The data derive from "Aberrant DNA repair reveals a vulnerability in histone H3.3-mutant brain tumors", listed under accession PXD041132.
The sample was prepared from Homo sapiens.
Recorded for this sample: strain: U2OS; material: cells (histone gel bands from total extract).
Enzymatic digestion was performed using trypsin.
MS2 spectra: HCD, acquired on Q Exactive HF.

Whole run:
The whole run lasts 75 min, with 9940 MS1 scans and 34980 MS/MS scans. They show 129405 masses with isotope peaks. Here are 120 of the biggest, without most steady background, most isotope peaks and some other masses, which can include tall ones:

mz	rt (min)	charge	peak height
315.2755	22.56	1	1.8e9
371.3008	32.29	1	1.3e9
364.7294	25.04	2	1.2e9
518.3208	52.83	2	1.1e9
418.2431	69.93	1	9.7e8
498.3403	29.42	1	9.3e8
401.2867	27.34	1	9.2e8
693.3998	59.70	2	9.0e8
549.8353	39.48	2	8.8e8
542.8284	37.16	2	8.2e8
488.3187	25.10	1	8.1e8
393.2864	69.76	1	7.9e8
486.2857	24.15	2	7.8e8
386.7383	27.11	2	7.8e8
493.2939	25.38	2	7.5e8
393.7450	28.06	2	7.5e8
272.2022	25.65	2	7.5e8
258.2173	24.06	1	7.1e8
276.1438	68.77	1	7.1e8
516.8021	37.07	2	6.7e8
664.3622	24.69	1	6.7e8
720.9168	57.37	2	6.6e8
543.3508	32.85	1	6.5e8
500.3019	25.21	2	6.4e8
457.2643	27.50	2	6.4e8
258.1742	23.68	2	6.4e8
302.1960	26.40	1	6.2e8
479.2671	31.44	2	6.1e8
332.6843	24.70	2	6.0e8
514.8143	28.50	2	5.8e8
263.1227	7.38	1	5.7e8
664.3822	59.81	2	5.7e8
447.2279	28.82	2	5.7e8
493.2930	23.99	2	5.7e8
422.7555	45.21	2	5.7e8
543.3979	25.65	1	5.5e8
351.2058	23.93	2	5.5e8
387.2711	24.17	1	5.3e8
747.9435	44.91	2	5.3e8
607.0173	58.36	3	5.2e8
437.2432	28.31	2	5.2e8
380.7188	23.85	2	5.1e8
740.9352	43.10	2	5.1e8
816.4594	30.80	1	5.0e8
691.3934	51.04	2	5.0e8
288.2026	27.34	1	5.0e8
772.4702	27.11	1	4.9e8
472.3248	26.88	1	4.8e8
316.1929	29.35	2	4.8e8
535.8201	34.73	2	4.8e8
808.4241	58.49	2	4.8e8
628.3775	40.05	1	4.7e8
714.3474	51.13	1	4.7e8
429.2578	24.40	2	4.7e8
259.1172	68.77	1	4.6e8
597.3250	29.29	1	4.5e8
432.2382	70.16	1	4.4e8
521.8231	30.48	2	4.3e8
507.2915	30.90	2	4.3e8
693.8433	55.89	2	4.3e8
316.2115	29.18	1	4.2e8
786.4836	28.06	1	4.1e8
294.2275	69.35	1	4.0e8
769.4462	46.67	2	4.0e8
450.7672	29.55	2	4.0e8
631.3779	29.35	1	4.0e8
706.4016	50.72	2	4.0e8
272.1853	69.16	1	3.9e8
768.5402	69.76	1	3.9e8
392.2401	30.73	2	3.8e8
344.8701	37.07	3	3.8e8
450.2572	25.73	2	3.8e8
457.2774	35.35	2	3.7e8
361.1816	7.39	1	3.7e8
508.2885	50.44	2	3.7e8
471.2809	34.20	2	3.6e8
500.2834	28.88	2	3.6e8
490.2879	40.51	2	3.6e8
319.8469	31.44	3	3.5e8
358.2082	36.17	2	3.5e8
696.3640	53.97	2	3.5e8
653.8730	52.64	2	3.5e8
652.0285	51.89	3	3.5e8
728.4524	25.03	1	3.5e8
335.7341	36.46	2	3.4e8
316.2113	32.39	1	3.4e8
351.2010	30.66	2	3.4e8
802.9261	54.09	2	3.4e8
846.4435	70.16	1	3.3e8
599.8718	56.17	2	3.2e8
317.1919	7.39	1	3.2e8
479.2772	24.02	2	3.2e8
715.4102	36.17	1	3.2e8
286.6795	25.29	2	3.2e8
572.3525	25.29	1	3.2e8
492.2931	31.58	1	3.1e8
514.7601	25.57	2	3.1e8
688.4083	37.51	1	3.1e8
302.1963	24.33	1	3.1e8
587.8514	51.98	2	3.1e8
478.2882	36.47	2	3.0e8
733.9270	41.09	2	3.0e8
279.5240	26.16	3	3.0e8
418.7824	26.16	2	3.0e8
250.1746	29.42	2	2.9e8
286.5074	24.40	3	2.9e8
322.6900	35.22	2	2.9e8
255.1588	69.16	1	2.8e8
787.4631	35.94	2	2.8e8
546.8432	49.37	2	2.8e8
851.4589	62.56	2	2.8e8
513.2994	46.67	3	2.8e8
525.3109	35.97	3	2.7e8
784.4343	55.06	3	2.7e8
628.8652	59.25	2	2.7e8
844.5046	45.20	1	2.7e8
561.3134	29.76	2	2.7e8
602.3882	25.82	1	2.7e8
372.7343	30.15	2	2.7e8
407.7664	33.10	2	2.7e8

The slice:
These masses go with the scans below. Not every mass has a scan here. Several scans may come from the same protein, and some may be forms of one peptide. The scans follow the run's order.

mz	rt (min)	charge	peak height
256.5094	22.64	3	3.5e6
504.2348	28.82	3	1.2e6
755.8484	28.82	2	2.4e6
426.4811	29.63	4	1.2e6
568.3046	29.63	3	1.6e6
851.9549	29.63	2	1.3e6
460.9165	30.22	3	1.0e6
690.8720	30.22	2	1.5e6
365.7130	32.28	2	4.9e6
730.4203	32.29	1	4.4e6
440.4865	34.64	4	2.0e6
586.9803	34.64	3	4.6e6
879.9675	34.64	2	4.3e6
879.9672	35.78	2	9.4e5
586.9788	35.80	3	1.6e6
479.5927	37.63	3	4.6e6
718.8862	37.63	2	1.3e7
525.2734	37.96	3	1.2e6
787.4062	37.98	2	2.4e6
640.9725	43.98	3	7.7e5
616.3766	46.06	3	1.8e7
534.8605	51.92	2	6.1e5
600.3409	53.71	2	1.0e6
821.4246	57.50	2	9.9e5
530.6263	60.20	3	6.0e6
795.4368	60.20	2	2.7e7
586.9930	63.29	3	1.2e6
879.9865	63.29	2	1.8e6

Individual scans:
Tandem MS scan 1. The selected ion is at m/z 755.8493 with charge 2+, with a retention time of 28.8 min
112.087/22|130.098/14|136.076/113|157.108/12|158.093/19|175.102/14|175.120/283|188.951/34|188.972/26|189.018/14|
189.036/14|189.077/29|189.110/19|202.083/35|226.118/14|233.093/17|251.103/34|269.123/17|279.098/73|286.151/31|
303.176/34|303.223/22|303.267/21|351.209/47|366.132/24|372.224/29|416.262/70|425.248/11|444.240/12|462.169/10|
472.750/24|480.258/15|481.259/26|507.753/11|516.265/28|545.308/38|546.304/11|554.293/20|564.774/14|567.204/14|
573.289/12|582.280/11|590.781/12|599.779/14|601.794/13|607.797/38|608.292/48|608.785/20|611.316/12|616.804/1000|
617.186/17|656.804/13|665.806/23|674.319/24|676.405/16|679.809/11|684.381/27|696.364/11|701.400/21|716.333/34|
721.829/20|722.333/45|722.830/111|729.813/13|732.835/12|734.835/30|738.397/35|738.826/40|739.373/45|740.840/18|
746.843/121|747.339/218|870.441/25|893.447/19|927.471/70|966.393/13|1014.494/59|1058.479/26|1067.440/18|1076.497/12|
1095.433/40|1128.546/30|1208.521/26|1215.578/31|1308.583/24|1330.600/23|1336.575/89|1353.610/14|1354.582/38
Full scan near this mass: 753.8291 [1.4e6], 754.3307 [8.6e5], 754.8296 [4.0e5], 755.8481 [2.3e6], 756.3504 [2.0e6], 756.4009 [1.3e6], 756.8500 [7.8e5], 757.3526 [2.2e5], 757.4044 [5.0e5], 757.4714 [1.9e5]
Call: YDSNSGGEREIQR (0.99)
From: 26S proteasome regulatory subunit 4 (PSMC1, P62191)
Fragment annotation: 112.09 -> Imm-R-17, 136.08 -> Imm-Y, 157.11 -> y1-18, 158.09 -> y1-17, 175.12 -> y1, 202.08 -> int. SN, 251.10 -> a2, 279.10 -> b2, 286.15 -> y2-17, 303.18 -> y2, 366.13 -> b3, 416.26 -> y3, 444.24 -> y7^2, 462.17 -> b4-18, 472.75 -> y8^2, 507.75 -> y9-17^2, 516.27 -> y9^2, 545.31 -> y4, 564.77 -> y10-17^2, 567.20 -> b5, 573.29 -> y10^2, 607.80 -> y11-18^2, 608.29 -> y11-17^2, 616.80 -> y11^2, 665.81 -> y12-17^2, 674.32 -> y12^2, 684.38 -> y5-17, 701.40 -> y5, 746.84 -> precursor-18^2, 747.34 -> precursor-17^2, 870.44 -> y7-17, 927.47 -> y8-17, 966.39 -> b9, 1014.49 -> y9-17, 1067.44 -> a10, 1095.43 -> b10, 1128.55 -> y10-17, 1208.52 -> b11, 1215.58 -> y11-17, 1308.58 -> a12, 1330.60 -> y12-17, 1336.58 -> b12

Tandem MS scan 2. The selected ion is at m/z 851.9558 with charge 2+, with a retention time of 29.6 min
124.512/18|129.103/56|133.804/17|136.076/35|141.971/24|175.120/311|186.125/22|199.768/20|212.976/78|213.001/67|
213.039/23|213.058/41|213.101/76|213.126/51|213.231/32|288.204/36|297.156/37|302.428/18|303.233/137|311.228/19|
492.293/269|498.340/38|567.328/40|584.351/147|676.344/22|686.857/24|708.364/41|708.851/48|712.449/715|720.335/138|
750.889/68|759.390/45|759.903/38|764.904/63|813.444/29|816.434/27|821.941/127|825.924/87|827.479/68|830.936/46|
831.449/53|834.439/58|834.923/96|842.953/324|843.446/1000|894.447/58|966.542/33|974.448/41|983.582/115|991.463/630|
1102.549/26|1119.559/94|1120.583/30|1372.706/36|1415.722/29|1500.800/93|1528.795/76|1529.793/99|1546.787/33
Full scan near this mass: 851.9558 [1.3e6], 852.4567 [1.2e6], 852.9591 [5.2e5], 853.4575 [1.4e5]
Call: GKGAYQDRDKPAQIR (0.99)
From: T-complex protein 1 subunit delta (CCT4, P50991)
Fragment annotation: 136.08 -> Imm-Y, 175.12 -> y1, 186.13 -> b2, 288.20 -> y2, 297.16 -> b4-17, 492.29 -> y8^2, 567.33 -> y5-17, 584.35 -> y5, 686.86 -> y11-17^2, 708.36 -> b13^2, 712.45 -> y6, 720.34 -> b7, 750.89 -> y13-17^2, 759.39 -> y13^2, 764.90 -> b14^2, 827.48 -> y7, 842.95 -> precursor-18^2, 843.45 -> precursor-17^2, 983.58 -> y8, 991.46 -> b9, 1119.56 -> b10, 1372.71 -> y11-17, 1415.72 -> b13, 1500.80 -> a14, 1528.80 -> b14, 1529.79 -> b14+i

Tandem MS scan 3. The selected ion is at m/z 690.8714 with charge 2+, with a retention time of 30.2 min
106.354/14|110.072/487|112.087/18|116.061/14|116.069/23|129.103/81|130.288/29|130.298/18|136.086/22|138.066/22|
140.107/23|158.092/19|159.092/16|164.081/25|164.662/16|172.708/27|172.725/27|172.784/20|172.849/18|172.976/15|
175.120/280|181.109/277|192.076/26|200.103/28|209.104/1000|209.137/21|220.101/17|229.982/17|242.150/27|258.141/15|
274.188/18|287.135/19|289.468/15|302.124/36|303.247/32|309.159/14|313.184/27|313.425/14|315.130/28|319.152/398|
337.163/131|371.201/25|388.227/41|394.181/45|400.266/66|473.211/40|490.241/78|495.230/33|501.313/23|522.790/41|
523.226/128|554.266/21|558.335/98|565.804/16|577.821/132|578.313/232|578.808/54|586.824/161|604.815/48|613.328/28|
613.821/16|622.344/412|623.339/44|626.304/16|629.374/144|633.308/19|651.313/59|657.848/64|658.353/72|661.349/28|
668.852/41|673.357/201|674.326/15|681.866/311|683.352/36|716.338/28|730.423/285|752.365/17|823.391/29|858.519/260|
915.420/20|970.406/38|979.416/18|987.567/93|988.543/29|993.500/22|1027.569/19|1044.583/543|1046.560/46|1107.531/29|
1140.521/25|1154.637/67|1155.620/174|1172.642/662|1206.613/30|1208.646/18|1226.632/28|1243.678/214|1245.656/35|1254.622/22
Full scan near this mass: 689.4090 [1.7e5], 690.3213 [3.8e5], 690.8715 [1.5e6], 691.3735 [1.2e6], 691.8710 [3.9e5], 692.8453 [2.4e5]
Call: HAQGEKTAGINVR (0.99)
From: T-complex protein 1 subunit delta (CCT4, P50991)
Fragment annotation: 110.07 -> Imm-H, 112.09 -> Imm-R-17, 158.09 -> y1-17, 175.12 -> y1, 181.11 -> a2, 200.10 -> int. AQ, 209.10 -> b2, 242.15 -> int. AGI, 274.19 -> y2, 315.13 -> int. QGE, 319.15 -> b3-18, 337.16 -> b3, 371.20 -> y3-17, 388.23 -> y3, 394.18 -> b4, 495.23 -> a5, 501.31 -> y4, 522.79 -> y10^2, 523.23 -> b5, 558.34 -> y5, 577.82 -> y11-18^2, 578.31 -> y11-17^2, 586.82 -> y11^2, 613.33 -> y12-18^2, 613.82 -> y12-17^2, 622.34 -> y12^2, 629.37 -> y6, 633.31 -> b6-18, 651.31 -> b6, 681.87 -> precursor-18^2, 730.42 -> y7, 752.37 -> b7, 858.52 -> y8, 987.57 -> y9, 993.50 -> b10, 1027.57 -> y10-17, 1044.58 -> y10, 1154.64 -> y11-18, 1155.62 -> y11-17, 1172.64 -> y11, 1206.61 -> b12, 1226.63 -> y12-17, 1243.68 -> y12

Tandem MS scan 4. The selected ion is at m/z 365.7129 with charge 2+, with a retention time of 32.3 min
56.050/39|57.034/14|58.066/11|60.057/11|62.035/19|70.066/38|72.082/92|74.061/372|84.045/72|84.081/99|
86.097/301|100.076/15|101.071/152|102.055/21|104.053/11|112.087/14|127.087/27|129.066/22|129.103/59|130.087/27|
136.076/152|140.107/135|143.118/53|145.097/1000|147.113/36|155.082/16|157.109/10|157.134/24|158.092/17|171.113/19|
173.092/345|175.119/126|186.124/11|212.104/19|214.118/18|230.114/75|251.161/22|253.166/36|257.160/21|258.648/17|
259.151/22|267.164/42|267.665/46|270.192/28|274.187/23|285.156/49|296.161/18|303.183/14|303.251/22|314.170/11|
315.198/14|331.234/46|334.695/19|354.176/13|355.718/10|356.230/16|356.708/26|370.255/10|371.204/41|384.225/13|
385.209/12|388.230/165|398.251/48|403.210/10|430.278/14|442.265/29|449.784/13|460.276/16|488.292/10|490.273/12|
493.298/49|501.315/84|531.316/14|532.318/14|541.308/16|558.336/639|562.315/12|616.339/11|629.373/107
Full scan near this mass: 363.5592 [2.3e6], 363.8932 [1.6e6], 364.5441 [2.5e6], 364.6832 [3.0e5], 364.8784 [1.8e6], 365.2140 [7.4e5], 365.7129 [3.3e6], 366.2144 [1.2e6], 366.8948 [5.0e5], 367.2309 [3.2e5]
Compared with scan 3, this peptide measures about 650.32 Da lighter. The peaks in common include scan 3's y1, y2, y3, y4, y5 and y6.
Call: TAGINVR (0.99)
From: T-complex protein 1 subunit delta (CCT4, P50991)
Fragment annotation: 72.08 -> Imm-V, 74.06 -> a1, 86.10 -> Imm-L/I, 101.07 -> int. AG-28, 112.09 -> Imm-R-17, 129.07 -> int. AG, 143.12 -> int. GI-28, 145.10 -> a2, 155.08 -> b2-18, 157.11 -> y1-18, 158.09 -> y1-17, 171.11 -> int. GI, 173.09 -> b2, 175.12 -> y1, 186.12 -> int. NV-28, 212.10 -> b3-18, 214.12 -> int. NV, 230.11 -> b3, 251.16 -> y4^2, 257.16 -> y2-17, 274.19 -> y2, 285.16 -> int. GIN, 356.71 -> precursor-18^2, 371.20 -> y3-17, 384.23 -> int. GINV, 388.23 -> y3, 501.32 -> y4, 541.31 -> y5-17, 558.34 -> y5, 629.37 -> y6

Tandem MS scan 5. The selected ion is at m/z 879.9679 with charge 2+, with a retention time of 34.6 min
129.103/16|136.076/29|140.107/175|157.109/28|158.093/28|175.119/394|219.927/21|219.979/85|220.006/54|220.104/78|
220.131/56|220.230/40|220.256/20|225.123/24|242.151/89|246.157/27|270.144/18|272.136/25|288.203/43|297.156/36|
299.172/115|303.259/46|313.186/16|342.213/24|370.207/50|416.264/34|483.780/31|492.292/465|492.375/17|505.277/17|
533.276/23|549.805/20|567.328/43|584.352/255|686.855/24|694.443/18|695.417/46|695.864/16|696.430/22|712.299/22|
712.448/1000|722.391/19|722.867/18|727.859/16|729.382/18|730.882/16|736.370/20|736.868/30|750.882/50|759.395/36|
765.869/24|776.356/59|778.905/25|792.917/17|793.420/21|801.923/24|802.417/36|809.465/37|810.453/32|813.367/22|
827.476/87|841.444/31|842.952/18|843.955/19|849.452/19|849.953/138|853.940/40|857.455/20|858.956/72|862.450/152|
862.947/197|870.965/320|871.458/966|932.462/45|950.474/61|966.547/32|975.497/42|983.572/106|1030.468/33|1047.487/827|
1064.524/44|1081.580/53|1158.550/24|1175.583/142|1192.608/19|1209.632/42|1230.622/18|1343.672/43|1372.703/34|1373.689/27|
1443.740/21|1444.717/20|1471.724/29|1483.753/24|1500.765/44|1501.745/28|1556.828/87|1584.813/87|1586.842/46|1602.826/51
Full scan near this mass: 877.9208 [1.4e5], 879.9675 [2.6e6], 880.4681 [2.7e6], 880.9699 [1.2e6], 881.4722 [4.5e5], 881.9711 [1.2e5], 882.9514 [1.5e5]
Against scan 2, the neutral mass is about 56.02 Da heavier. Recurring here: that scan's y1, y2, y5, y6, y7, y8, y8^2 and y13^2. Shifted by that mass: scan 2's b2 to 242.15, b7 to 776.36, b9 to 1047.49, b10 to 1175.58, b13 to 1471.72.
Call: GK(prop)GAYQDRDKPAQIR (0.90)
From: T-complex protein 1 subunit delta (CCT4, P50991)
Fragment annotation: 136.08 -> Imm-Y, 157.11 -> y1-18, 158.09 -> y1-17, 175.12 -> y1, 225.12 -> b2-17, 242.15 -> b2, 272.14 -> int. DR, 288.20 -> y2, 297.16 -> int. PAQ, 299.17 -> b3, 313.19 -> int. K(prop)GA, 342.21 -> a4, 370.21 -> b4, 416.26 -> y3, 483.78 -> y8-17^2, 492.29 -> y8^2, 505.28 -> a5, 533.28 -> b5, 549.81 -> y9^2, 567.33 -> y5-17, 584.35 -> y5, 686.86 -> y11-17^2, 695.42 -> y6-17, 712.45 -> y6, 727.86 -> b13-17^2, 730.88 -> y12^2, 736.37 -> b13^2, 736.87 -> b13^2+i, 750.88 -> y13-17^2, 759.40 -> y13^2, 776.36 -> b7, 792.92 -> b14^2, 793.42 -> b14^2+i, 809.47 -> y7-18, 810.45 -> y7-17, 827.48 -> y7, 842.95 -> y14-17^2, 870.97 -> precursor-18^2, 871.46 -> precursor-17^2, 932.46 -> b8, 966.55 -> y8-17, 983.57 -> y8, 1030.47 -> b9-17, 1047.49 -> b9, 1081.58 -> y9-17, 1158.55 -> b10-17, 1175.58 -> b10, 1209.63 -> y10-17, 1343.67 -> b12, 1372.70 -> y11-17, 1443.74 -> y12-17, 1471.72 -> b13, 1500.77 -> y13-17, 1556.83 -> a14, 1584.81 -> b14

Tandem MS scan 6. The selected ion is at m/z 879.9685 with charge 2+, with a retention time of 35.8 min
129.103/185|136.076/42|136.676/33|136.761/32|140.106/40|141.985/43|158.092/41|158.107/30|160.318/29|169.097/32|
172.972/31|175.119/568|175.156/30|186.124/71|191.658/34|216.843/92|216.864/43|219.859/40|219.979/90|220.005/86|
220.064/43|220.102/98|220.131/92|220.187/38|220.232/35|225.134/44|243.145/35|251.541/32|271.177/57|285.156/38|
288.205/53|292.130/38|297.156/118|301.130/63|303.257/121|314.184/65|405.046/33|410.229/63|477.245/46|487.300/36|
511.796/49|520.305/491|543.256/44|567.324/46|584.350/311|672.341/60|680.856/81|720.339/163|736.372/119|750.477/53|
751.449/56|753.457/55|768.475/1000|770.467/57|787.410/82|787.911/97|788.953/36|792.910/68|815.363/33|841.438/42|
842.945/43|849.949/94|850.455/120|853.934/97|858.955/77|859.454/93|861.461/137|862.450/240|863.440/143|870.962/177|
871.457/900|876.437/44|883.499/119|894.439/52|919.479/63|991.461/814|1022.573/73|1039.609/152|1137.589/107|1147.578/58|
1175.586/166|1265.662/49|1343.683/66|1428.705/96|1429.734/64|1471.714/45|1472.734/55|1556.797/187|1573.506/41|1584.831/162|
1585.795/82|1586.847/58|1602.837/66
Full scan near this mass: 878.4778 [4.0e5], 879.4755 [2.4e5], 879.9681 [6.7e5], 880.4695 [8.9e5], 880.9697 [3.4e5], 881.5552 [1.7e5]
Same precursor as scan 5. A modification may sit on another residue here, which would move the fragments between the two sites. Shared peaks include that scan's b12, b13, b13^2, b14, b14^2, y1, y2 and y5.
Call: GKGAYQDRDK(prop)PAQIR (0.90)
From: T-complex protein 1 subunit delta (CCT4, P50991)
Fragment annotation: 136.08 -> Imm-Y, 158.09 -> y1-17, 169.10 -> b2-17, 175.12 -> y1, 186.12 -> b2, 225.13 -> b3-18, 243.15 -> b3, 271.18 -> y2-17, 288.21 -> y2, 292.13 -> int. YQ, 297.16 -> b4-17, 314.18 -> b4, 477.25 -> b5, 487.30 -> y4, 511.80 -> y8-17^2, 520.31 -> y8^2, 567.32 -> y5-17, 584.35 -> y5, 672.34 -> b12^2, 720.34 -> b7, 736.37 -> b13^2, 751.45 -> y6-17, 768.48 -> y6, 787.41 -> y13^2, 787.91 -> y13^2+i, 792.91 -> b14^2, 842.95 -> y14-17^2, 870.96 -> precursor-18^2, 871.46 -> precursor-17^2, 876.44 -> b8, 883.50 -> y7, 991.46 -> b9, 1022.57 -> y8-17, 1039.61 -> y8, 1137.59 -> y9-17, 1175.59 -> b10, 1265.66 -> y10-17, 1343.68 -> b12, 1428.71 -> y11-17, 1471.71 -> b13, 1556.80 -> y13-17, 1584.83 -> b14

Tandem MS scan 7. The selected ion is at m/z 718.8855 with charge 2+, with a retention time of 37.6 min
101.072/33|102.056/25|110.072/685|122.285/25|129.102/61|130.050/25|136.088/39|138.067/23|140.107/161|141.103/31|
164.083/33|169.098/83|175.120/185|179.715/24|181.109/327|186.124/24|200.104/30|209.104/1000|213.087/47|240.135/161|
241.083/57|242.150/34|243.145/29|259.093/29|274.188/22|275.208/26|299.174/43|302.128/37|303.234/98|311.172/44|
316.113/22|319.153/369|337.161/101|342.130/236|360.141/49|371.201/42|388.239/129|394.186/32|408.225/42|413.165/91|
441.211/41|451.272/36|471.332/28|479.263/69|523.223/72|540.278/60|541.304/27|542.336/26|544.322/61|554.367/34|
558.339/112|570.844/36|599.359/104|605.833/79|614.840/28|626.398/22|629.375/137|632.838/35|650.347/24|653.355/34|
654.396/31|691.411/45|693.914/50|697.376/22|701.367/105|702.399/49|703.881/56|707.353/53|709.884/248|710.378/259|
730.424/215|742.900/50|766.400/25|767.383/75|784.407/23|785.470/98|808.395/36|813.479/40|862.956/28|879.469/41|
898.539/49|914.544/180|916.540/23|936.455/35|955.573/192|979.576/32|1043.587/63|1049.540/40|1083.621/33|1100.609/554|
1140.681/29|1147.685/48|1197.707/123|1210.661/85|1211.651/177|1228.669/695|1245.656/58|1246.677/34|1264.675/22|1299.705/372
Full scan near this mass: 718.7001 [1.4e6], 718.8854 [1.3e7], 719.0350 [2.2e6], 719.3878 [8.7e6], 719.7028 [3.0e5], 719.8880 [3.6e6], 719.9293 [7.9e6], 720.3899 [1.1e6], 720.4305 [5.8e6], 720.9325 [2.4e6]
Relative to scan 3, the neutral mass is about 56.03 Da heavier. Recurring here: scan 3's b3, b4, b5, y1, y2, y5, y6 and y7. Shifted by that mass: that scan's b6 to 707.35, b7 to 808.40, b10 to 1049.54, y8 to 914.54, y9 to 1043.59.
Call: HAQGEK(prop)TAGINVR (0.90)
From: T-complex protein 1 subunit delta (CCT4, P50991)
Fragment annotation: 101.07 -> Imm-Q, 102.06 -> Imm-E, 110.07 -> Imm-H, 175.12 -> y1, 181.11 -> a2, 200.10 -> int. AQ, 209.10 -> b2, 242.15 -> int. AGI, 274.19 -> y2, 319.15 -> b3-18, 337.16 -> b3, 371.20 -> y3-17, 394.19 -> b4, 523.22 -> b5, 541.30 -> y5-17, 558.34 -> y5, 605.83 -> y11-18^2, 614.84 -> y11^2, 629.38 -> y6, 650.35 -> y12^2, 707.35 -> b6, 709.88 -> precursor-18^2, 710.38 -> precursor-17^2, 730.42 -> y7, 808.40 -> b7, 914.54 -> y8, 936.46 -> b9, 1043.59 -> y9, 1049.54 -> b10, 1100.61 -> y10, 1210.66 -> y11-18, 1211.65 -> y11-17, 1228.67 -> y11, 1299.71 -> y12

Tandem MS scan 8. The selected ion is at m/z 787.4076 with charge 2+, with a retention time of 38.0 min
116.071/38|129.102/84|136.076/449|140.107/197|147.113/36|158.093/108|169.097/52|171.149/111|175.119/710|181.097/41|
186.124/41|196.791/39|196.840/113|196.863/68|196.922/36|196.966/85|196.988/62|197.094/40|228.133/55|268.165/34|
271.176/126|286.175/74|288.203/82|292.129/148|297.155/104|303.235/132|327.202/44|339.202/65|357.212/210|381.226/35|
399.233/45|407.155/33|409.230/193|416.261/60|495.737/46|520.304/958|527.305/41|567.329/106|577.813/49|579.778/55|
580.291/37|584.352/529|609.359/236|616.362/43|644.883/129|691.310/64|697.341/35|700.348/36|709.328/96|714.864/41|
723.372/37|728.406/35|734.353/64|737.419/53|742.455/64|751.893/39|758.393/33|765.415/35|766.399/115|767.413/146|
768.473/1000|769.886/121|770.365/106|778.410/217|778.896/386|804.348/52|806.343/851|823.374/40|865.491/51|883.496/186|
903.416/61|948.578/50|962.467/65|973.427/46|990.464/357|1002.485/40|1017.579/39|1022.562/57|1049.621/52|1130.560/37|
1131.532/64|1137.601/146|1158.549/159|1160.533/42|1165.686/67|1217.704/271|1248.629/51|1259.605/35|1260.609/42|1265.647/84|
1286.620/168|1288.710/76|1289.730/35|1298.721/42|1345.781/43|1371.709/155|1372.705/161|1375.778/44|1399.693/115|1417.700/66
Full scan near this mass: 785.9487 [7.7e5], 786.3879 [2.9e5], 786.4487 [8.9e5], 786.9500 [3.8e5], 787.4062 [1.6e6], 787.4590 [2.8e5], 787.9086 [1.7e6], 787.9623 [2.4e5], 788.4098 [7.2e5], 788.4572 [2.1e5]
Compared with scan 5, the neutral mass is about 185.12 Da lighter. Recurring here: that scan's y1, y2, y3 and y5. Moved by the same mass, divided by the ion's charge: scan 5's b10 to 990.46 (b8 here), b12 to 1158.55 (b10 here), b13 to 1286.62 (b11 here), b14 to 1399.69 (b12 here), b14^2 to 700.35 (b12^2 here).
Call: GAYQDRDK(prop)PAQIR (0.90)
From: T-complex protein 1 subunit delta (CCT4, P50991)
Fragment annotation: 136.08 -> Imm-Y, 158.09 -> y1-17, 169.10 -> int. PA, 175.12 -> y1, 271.18 -> y2-17, 288.20 -> y2, 292.13 -> b3, 297.16 -> int. PAQ, 399.23 -> y3-17, 407.16 -> int. YQD, 416.26 -> y3, 495.74 -> b8^2, 520.30 -> y8^2, 567.33 -> y5-17, 577.81 -> y9^2, 579.78 -> b10^2, 584.35 -> y5, 691.31 -> b6, 700.35 -> b12^2, 714.86 -> y11-17^2, 723.37 -> y11^2, 768.47 -> y6, 778.41 -> precursor-18^2, 778.90 -> precursor-17^2, 806.34 -> b7, 865.49 -> y7-18, 883.50 -> y7, 962.47 -> a8, 973.43 -> b8-17, 990.46 -> b8, 1022.56 -> y8-17, 1130.56 -> a10, 1137.60 -> y9-17, 1158.55 -> b10, 1265.65 -> y10-17, 1286.62 -> b11, 1399.69 -> b12

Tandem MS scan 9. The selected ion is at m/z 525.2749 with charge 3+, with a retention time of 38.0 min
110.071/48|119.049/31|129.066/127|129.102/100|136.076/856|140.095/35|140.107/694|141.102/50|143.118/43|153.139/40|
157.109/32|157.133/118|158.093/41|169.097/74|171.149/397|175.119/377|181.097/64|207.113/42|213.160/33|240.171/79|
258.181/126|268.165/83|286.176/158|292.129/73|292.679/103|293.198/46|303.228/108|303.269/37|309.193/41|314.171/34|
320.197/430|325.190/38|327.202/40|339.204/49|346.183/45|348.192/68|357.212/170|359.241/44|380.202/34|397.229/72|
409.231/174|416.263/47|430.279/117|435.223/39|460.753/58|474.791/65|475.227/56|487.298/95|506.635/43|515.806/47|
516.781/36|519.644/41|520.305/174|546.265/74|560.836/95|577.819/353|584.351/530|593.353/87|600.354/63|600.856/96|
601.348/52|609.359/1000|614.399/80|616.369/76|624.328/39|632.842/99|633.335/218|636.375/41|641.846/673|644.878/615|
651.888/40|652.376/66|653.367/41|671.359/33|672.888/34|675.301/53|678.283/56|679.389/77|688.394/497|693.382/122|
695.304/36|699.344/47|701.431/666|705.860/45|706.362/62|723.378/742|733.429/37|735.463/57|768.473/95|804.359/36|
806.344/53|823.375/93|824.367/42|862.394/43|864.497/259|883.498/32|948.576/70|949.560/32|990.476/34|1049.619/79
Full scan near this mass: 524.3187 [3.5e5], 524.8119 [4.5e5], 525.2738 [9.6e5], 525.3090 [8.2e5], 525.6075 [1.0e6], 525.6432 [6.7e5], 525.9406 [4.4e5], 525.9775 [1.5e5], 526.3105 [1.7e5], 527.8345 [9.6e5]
The same neutral mass as scan 8, in a different charge state and at about the same time. The peaks in common include scan 8's y1, y3, y5, y6, y7, y8^2, y9^2 and y11^2.
Call: GAYQDRDK(prop)PAQIR (0.90)
From: T-complex protein 1 subunit delta (CCT4, P50991)
Fragment annotation: 129.07 -> b2, 136.08 -> Imm-Y, 157.11 -> y1-18, 158.09 -> y1-17, 175.12 -> y1, 292.13 -> b3, 292.68 -> y5^2, 416.26 -> y3, 487.30 -> y4, 520.31 -> y8^2, 577.82 -> y9^2, 584.35 -> y5, 632.84 -> y10-18^2, 633.34 -> y10-17^2, 641.85 -> y10^2, 723.38 -> y11^2, 768.47 -> y6, 806.34 -> b7, 883.50 -> y7

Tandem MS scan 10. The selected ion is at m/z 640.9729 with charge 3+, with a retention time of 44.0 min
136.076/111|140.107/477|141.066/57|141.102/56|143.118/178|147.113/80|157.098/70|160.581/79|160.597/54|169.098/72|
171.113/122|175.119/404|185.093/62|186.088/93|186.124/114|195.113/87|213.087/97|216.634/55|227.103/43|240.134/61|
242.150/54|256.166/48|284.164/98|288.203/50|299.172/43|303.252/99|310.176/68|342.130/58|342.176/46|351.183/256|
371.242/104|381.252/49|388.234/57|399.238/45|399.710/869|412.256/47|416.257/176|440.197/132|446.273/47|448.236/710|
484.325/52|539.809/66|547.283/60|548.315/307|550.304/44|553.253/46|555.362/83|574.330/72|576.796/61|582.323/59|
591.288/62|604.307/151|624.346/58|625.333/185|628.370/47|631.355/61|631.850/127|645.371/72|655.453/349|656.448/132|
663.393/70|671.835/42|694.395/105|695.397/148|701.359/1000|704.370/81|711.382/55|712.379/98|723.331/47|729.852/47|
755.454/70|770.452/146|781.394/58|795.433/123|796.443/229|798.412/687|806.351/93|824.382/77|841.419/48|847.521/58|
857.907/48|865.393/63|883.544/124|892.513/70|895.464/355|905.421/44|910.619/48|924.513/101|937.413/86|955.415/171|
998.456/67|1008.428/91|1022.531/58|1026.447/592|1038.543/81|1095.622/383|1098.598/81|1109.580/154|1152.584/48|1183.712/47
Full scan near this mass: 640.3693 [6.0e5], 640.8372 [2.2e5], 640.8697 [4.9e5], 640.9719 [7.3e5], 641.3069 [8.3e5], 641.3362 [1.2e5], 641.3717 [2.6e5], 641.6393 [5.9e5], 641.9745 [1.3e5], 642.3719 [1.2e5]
Call: GTGSHPWTMAPPPGSTPSR (0.99)
From: RNA-binding protein Musashi homolog 1 (MSI1, O43347)
Fragment annotation: 141.07 -> b2-18, 141.10 -> int. AP-28, 157.10 -> int. PS-28, 169.10 -> int. AP, 175.12 -> y1, 185.09 -> int. PS, 195.11 -> int. PP, 342.18 -> y3-17, 351.18 -> y7^2, 399.71 -> y8^2, 448.24 -> y9^2, 547.28 -> y5, 553.25 -> b11-18^2, 591.29 -> y12-17^2, 604.31 -> y6, 701.36 -> y7, 798.41 -> y8, 895.46 -> y9, 955.42 -> b9, 998.46 -> a10, 1026.45 -> b10

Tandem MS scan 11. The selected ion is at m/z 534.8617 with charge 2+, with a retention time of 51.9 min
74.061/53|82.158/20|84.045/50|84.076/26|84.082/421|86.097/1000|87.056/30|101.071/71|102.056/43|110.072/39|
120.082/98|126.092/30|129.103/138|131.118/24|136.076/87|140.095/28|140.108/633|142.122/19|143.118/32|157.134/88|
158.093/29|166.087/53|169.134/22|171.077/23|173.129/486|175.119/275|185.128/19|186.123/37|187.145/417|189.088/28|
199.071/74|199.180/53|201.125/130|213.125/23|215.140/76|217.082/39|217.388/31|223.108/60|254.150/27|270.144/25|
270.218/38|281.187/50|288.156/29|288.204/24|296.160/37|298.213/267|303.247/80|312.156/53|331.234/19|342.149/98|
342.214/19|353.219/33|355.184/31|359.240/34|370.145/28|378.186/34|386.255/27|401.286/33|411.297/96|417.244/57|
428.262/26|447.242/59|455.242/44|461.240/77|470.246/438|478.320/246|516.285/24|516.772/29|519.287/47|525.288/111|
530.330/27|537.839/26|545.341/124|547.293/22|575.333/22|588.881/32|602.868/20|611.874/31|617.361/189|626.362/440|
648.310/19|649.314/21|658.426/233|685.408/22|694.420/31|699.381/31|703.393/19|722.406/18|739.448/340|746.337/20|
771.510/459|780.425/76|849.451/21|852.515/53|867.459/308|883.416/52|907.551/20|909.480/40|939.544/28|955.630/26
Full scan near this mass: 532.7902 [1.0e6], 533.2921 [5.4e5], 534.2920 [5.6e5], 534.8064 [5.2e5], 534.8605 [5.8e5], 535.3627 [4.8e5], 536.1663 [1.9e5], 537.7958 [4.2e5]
Call: LK(prop)LLKLER (0.90)
From: 26S proteasome regulatory subunit 4 (PSMC1, P62191)
Fragment annotation: 84.05 -> Imm-E-18, 84.08 -> Imm-K-17, 86.10 -> Imm-L/I, 102.06 -> Imm-E, 158.09 -> y1-17, 175.12 -> y1, 270.22 -> a2, 281.19 -> b2-17, 298.21 -> b2, 386.26 -> y6^2, 411.30 -> b3, 417.24 -> y3, 478.32 -> y7^2, 545.34 -> y4, 658.43 -> y5, 771.51 -> y6, 955.63 -> y7

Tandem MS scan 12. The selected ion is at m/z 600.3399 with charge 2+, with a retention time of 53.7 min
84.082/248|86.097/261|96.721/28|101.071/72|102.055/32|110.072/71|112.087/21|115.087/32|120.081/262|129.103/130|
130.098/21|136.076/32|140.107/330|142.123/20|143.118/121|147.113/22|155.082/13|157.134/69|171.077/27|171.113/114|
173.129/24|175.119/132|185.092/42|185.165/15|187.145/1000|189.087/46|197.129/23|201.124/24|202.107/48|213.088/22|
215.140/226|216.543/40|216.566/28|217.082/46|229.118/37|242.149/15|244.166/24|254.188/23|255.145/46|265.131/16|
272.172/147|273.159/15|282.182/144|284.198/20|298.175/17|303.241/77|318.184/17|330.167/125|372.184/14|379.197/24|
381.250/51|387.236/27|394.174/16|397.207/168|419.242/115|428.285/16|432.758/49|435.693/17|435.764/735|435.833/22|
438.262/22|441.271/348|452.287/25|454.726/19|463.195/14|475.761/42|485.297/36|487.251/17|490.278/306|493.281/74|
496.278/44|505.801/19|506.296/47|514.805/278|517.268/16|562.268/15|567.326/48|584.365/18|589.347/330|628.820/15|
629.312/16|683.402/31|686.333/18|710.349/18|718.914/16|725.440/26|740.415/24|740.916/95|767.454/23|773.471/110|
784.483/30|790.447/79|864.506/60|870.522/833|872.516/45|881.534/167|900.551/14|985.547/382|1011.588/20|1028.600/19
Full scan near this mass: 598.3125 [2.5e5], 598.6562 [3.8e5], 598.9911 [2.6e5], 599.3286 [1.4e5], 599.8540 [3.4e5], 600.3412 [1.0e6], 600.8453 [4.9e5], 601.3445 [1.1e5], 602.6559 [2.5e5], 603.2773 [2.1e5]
Call: TIDPK(prop)VAFPR (0.90)
From: RNA-binding protein Musashi homolog 1 (MSI1, O43347) (or a close relative)
Fragment annotation: 86.10 -> Imm-L/I, 112.09 -> Imm-R-17, 120.08 -> Imm-F, 143.12 -> int. VA-28, 171.11 -> int. VA, 175.12 -> y1, 185.09 -> int. DP-28, 187.15 -> a2, 197.13 -> b2-18, 201.12 -> int. ID-28, 213.09 -> int. DP, 215.14 -> b2, 229.12 -> int. ID, 254.19 -> int. PK(prop)-28, 255.15 -> y2-17, 272.17 -> y2, 282.18 -> int. PK(prop), 284.20 -> int. K(prop)V, 318.18 -> int. VAF, 330.17 -> b3, 381.25 -> int. PK(prop)V, 387.24 -> y6^2, 397.21 -> int. DPK(prop), 419.24 -> y3, 435.76 -> y7^2, 452.29 -> int. PK(prop)VA, 490.28 -> y4, 493.28 -> y8^2, 496.28 -> int. DPK(prop)V, 589.35 -> y5, 773.47 -> y6, 870.52 -> y7, 985.55 -> y8

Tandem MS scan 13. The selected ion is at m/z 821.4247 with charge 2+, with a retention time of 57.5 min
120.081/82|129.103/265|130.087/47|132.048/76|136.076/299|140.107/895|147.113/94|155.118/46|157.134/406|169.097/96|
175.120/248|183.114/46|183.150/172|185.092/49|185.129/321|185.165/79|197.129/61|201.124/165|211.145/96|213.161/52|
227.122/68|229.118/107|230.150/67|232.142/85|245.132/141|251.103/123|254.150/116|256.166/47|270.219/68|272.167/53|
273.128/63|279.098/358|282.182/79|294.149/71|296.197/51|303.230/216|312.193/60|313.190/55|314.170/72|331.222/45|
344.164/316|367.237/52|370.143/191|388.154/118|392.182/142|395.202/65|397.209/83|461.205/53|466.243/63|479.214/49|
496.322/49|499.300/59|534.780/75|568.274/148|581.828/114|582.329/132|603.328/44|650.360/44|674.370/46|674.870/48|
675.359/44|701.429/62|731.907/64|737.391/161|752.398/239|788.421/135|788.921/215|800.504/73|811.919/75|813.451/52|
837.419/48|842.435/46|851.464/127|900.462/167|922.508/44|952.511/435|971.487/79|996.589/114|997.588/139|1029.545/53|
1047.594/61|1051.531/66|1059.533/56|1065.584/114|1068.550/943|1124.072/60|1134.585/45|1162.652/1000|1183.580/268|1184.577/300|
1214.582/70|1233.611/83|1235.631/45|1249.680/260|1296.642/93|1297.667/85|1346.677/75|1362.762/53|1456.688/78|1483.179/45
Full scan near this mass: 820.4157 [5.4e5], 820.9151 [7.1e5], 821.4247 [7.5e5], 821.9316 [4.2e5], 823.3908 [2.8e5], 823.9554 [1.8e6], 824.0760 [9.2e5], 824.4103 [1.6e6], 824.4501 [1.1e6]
Call: YDLSPITVK(prop)YTER with an M+1 precursor (0.90)
From: Endoplasmic reticulum-Golgi intermediate compartment protein 1 (ERGIC1, Q969X5)
Fragment annotation: 136.08 -> Imm-Y, 175.12 -> y1, 251.10 -> a2, 279.10 -> b2, 312.19 -> int. PIT, 392.18 -> b3, 461.21 -> b4-18, 479.21 -> b4, 568.27 -> y4, 581.83 -> y9^2, 582.33 -> y9^2+i, 752.40 -> y5, 811.92 -> precursor-18^2, 851.46 -> y6, 952.51 -> y7, 1047.59 -> y8-18, 1162.65 -> y9, 1249.68 -> y10, 1362.76 -> y11

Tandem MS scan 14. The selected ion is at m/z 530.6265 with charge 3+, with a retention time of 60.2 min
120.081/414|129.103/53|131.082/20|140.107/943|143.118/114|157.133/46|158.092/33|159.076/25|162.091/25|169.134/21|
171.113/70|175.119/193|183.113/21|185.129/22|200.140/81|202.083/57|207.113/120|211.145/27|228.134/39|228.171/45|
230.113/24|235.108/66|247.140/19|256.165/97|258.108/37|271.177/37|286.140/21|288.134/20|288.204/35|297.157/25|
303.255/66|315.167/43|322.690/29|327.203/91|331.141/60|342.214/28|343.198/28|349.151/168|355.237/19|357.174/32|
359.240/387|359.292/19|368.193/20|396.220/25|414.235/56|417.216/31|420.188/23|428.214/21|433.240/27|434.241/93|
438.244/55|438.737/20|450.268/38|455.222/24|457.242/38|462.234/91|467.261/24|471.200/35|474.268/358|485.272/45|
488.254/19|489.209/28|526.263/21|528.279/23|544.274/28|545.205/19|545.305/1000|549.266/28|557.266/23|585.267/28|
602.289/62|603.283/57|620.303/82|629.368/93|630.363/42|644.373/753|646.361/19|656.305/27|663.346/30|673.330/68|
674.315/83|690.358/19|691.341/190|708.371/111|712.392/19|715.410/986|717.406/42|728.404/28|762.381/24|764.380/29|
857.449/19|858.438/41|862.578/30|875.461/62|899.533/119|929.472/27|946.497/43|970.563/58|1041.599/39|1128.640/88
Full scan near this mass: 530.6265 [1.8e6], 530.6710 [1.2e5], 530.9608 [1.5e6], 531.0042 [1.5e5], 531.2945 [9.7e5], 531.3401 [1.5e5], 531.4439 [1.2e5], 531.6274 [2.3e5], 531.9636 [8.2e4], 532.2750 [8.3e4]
Call: FSNISAAK(prop)AVADAIR (0.90)
From: T-complex protein 1 subunit delta (CCT4, P50991)
Fragment annotation: 120.08 -> Imm-F, 131.08 -> int. SA-28, 143.12 -> int. AV-28, 157.13 -> int. AI-28, 158.09 -> y1-17, 159.08 -> int. SA, 171.11 -> int. AV, 175.12 -> y1, 185.13 -> int. AI, 200.14 -> int. NI-28, 202.08 -> int. SN, 207.11 -> a2, 228.13 -> int. NI, 228.17 -> int. AK(prop)-28, 230.11 -> int. SAA, 235.11 -> b2, 256.17 -> int. AK(prop), 258.11 -> int. ADA, 271.18 -> y2-17, 286.14 -> int. VAD, 288.20 -> y2, 297.16 -> int. SNI-18, 315.17 -> int. SNI, 322.69 -> y6^2, 327.20 -> int. AAK(prop), 331.14 -> b3-18, 342.21 -> y3-17, 343.20 -> int. ISAA, 349.15 -> b3, 359.24 -> y3, 414.24 -> int. SAAK(prop), 434.24 -> a4, 450.27 -> y8^2, 457.24 -> y4-17, 462.23 -> b4, 474.27 -> y4, 528.28 -> y5-17, 545.31 -> y5, 549.27 -> b5, 602.29 -> b6-18, 603.28 -> b6-17, 620.30 -> b6, 644.37 -> y6, 663.35 -> a7, 673.33 -> b7-18, 674.32 -> b7-17, 691.34 -> b7, 715.41 -> y7, 857.45 -> b8-18, 858.44 -> b8-17, 875.46 -> b8, 899.53 -> y8, 929.47 -> b9-17, 946.50 -> b9, 970.56 -> y9, 1041.60 -> y10, 1128.64 -> y11

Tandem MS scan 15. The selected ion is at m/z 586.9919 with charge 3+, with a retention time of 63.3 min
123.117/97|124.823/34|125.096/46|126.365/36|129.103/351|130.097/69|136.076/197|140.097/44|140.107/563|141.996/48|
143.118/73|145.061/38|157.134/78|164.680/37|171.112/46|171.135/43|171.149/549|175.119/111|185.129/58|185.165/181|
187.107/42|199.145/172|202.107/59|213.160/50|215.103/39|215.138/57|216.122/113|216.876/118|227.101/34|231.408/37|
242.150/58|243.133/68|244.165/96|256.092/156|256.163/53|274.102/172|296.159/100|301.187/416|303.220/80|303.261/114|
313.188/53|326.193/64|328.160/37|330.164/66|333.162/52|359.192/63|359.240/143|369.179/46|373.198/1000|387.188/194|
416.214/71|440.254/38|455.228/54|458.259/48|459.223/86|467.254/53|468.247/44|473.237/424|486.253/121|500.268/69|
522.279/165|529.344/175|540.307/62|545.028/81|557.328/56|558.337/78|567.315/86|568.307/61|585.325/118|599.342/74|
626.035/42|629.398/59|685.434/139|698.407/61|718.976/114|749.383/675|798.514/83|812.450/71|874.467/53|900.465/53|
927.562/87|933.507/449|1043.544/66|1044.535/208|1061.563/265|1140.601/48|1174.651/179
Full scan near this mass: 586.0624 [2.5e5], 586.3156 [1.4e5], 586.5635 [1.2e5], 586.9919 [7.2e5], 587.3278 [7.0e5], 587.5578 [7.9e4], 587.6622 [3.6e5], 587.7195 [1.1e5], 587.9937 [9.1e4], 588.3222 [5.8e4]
Call: VVGSELIQK(prop)YLGDGPK (0.90)
From: 26S proteasome regulatory subunit 4 (PSMC1, P62191)
Fragment annotation: 129.10 -> y1-18, 136.08 -> Imm-Y, 143.12 -> int. LG-28, 145.06 -> int. GS, 171.11 -> int. LG, 171.15 -> a2, 199.15 -> b2, 215.14 -> int. EL-28, 242.15 -> int. IQ, 243.13 -> int. EL, 244.17 -> y2, 256.09 -> int. GSE-18, 256.16 -> b3, 274.10 -> int. GSE, 301.19 -> y3, 313.19 -> int. QK(prop), 330.16 -> int. SEL, 387.19 -> int. GSEL, 416.21 -> y4, 455.23 -> y5-18, 458.26 -> y8-18^2, 467.25 -> y8^2, 473.24 -> y5, 522.28 -> y9-18^2, 557.33 -> a6, 567.32 -> b6-18, 568.31 -> y6-18, 585.33 -> b6, 698.41 -> b7, 749.38 -> y7, 933.51 -> y8, 1043.54 -> y9-18, 1044.54 -> y9-17, 1061.56 -> y9, 1174.65 -> y10

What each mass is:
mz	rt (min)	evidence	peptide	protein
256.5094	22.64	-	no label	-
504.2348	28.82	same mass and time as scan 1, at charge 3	YDSNSGGEREIQR	PSMC1
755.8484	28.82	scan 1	YDSNSGGEREIQR	PSMC1
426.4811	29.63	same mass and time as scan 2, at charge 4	GKGAYQDRDKPAQIR	CCT4
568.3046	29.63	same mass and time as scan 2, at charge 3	GKGAYQDRDKPAQIR	CCT4
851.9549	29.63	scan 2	GKGAYQDRDKPAQIR	CCT4
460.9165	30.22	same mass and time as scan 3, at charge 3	HAQGEKTAGINVR	CCT4
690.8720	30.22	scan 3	HAQGEKTAGINVR	CCT4
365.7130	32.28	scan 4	TAGINVR	CCT4
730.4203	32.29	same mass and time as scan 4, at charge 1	TAGINVR	CCT4
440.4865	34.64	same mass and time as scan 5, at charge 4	GK(prop)GAYQDRDKPAQIR	CCT4
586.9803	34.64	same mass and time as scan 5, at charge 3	GK(prop)GAYQDRDKPAQIR	CCT4
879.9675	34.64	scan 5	GK(prop)GAYQDRDKPAQIR	CCT4
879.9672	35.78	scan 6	GKGAYQDRDK(prop)PAQIR	CCT4
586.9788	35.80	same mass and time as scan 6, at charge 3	GKGAYQDRDK(prop)PAQIR	CCT4
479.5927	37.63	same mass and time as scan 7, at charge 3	HAQGEK(prop)TAGINVR	CCT4
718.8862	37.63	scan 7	HAQGEK(prop)TAGINVR	CCT4
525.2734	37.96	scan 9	GAYQDRDK(prop)PAQIR	CCT4
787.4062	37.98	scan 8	GAYQDRDK(prop)PAQIR	CCT4
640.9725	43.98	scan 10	GTGSHPWTMAPPPGSTPSR	MSI1
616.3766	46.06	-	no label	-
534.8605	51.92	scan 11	LK(prop)LLKLER	PSMC1
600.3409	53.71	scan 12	TIDPK(prop)VAFPR	MSI1 (or a close relative)
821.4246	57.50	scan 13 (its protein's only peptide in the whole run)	YDLSPITVK(prop)YTER with an M+1 precursor	ERGIC1 (rests on one peptide)
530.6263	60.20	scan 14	FSNISAAK(prop)AVADAIR	CCT4
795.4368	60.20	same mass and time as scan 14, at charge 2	FSNISAAK(prop)AVADAIR	CCT4
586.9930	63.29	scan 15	VVGSELIQK(prop)YLGDGPK	PSMC1
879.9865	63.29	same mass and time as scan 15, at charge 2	VVGSELIQK(prop)YLGDGPK	PSMC1

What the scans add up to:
- Scans 1, 11 and 15: 3 peptides of 26S proteasome regulatory subunit 4 (PSMC1, P62191). These scans cover residues 60-67, 250-265 and 295-307 of its 440 residues.
- Scans 2, 3, 4, 5, 6, 7, 8, 9 and 14: 5 peptides of T-complex protein 1 subunit delta (CCT4, P50991). These scans cover residues 20-49 and 484-496 of its 539 residues.
- Scans 10 and 12: 2 peptides of RNA-binding protein Musashi homolog 1 (MSI1, O43347). These scans cover residues 89-98 and 285-303 of its 362 residues. 1 of the peptides could also come from a close relative.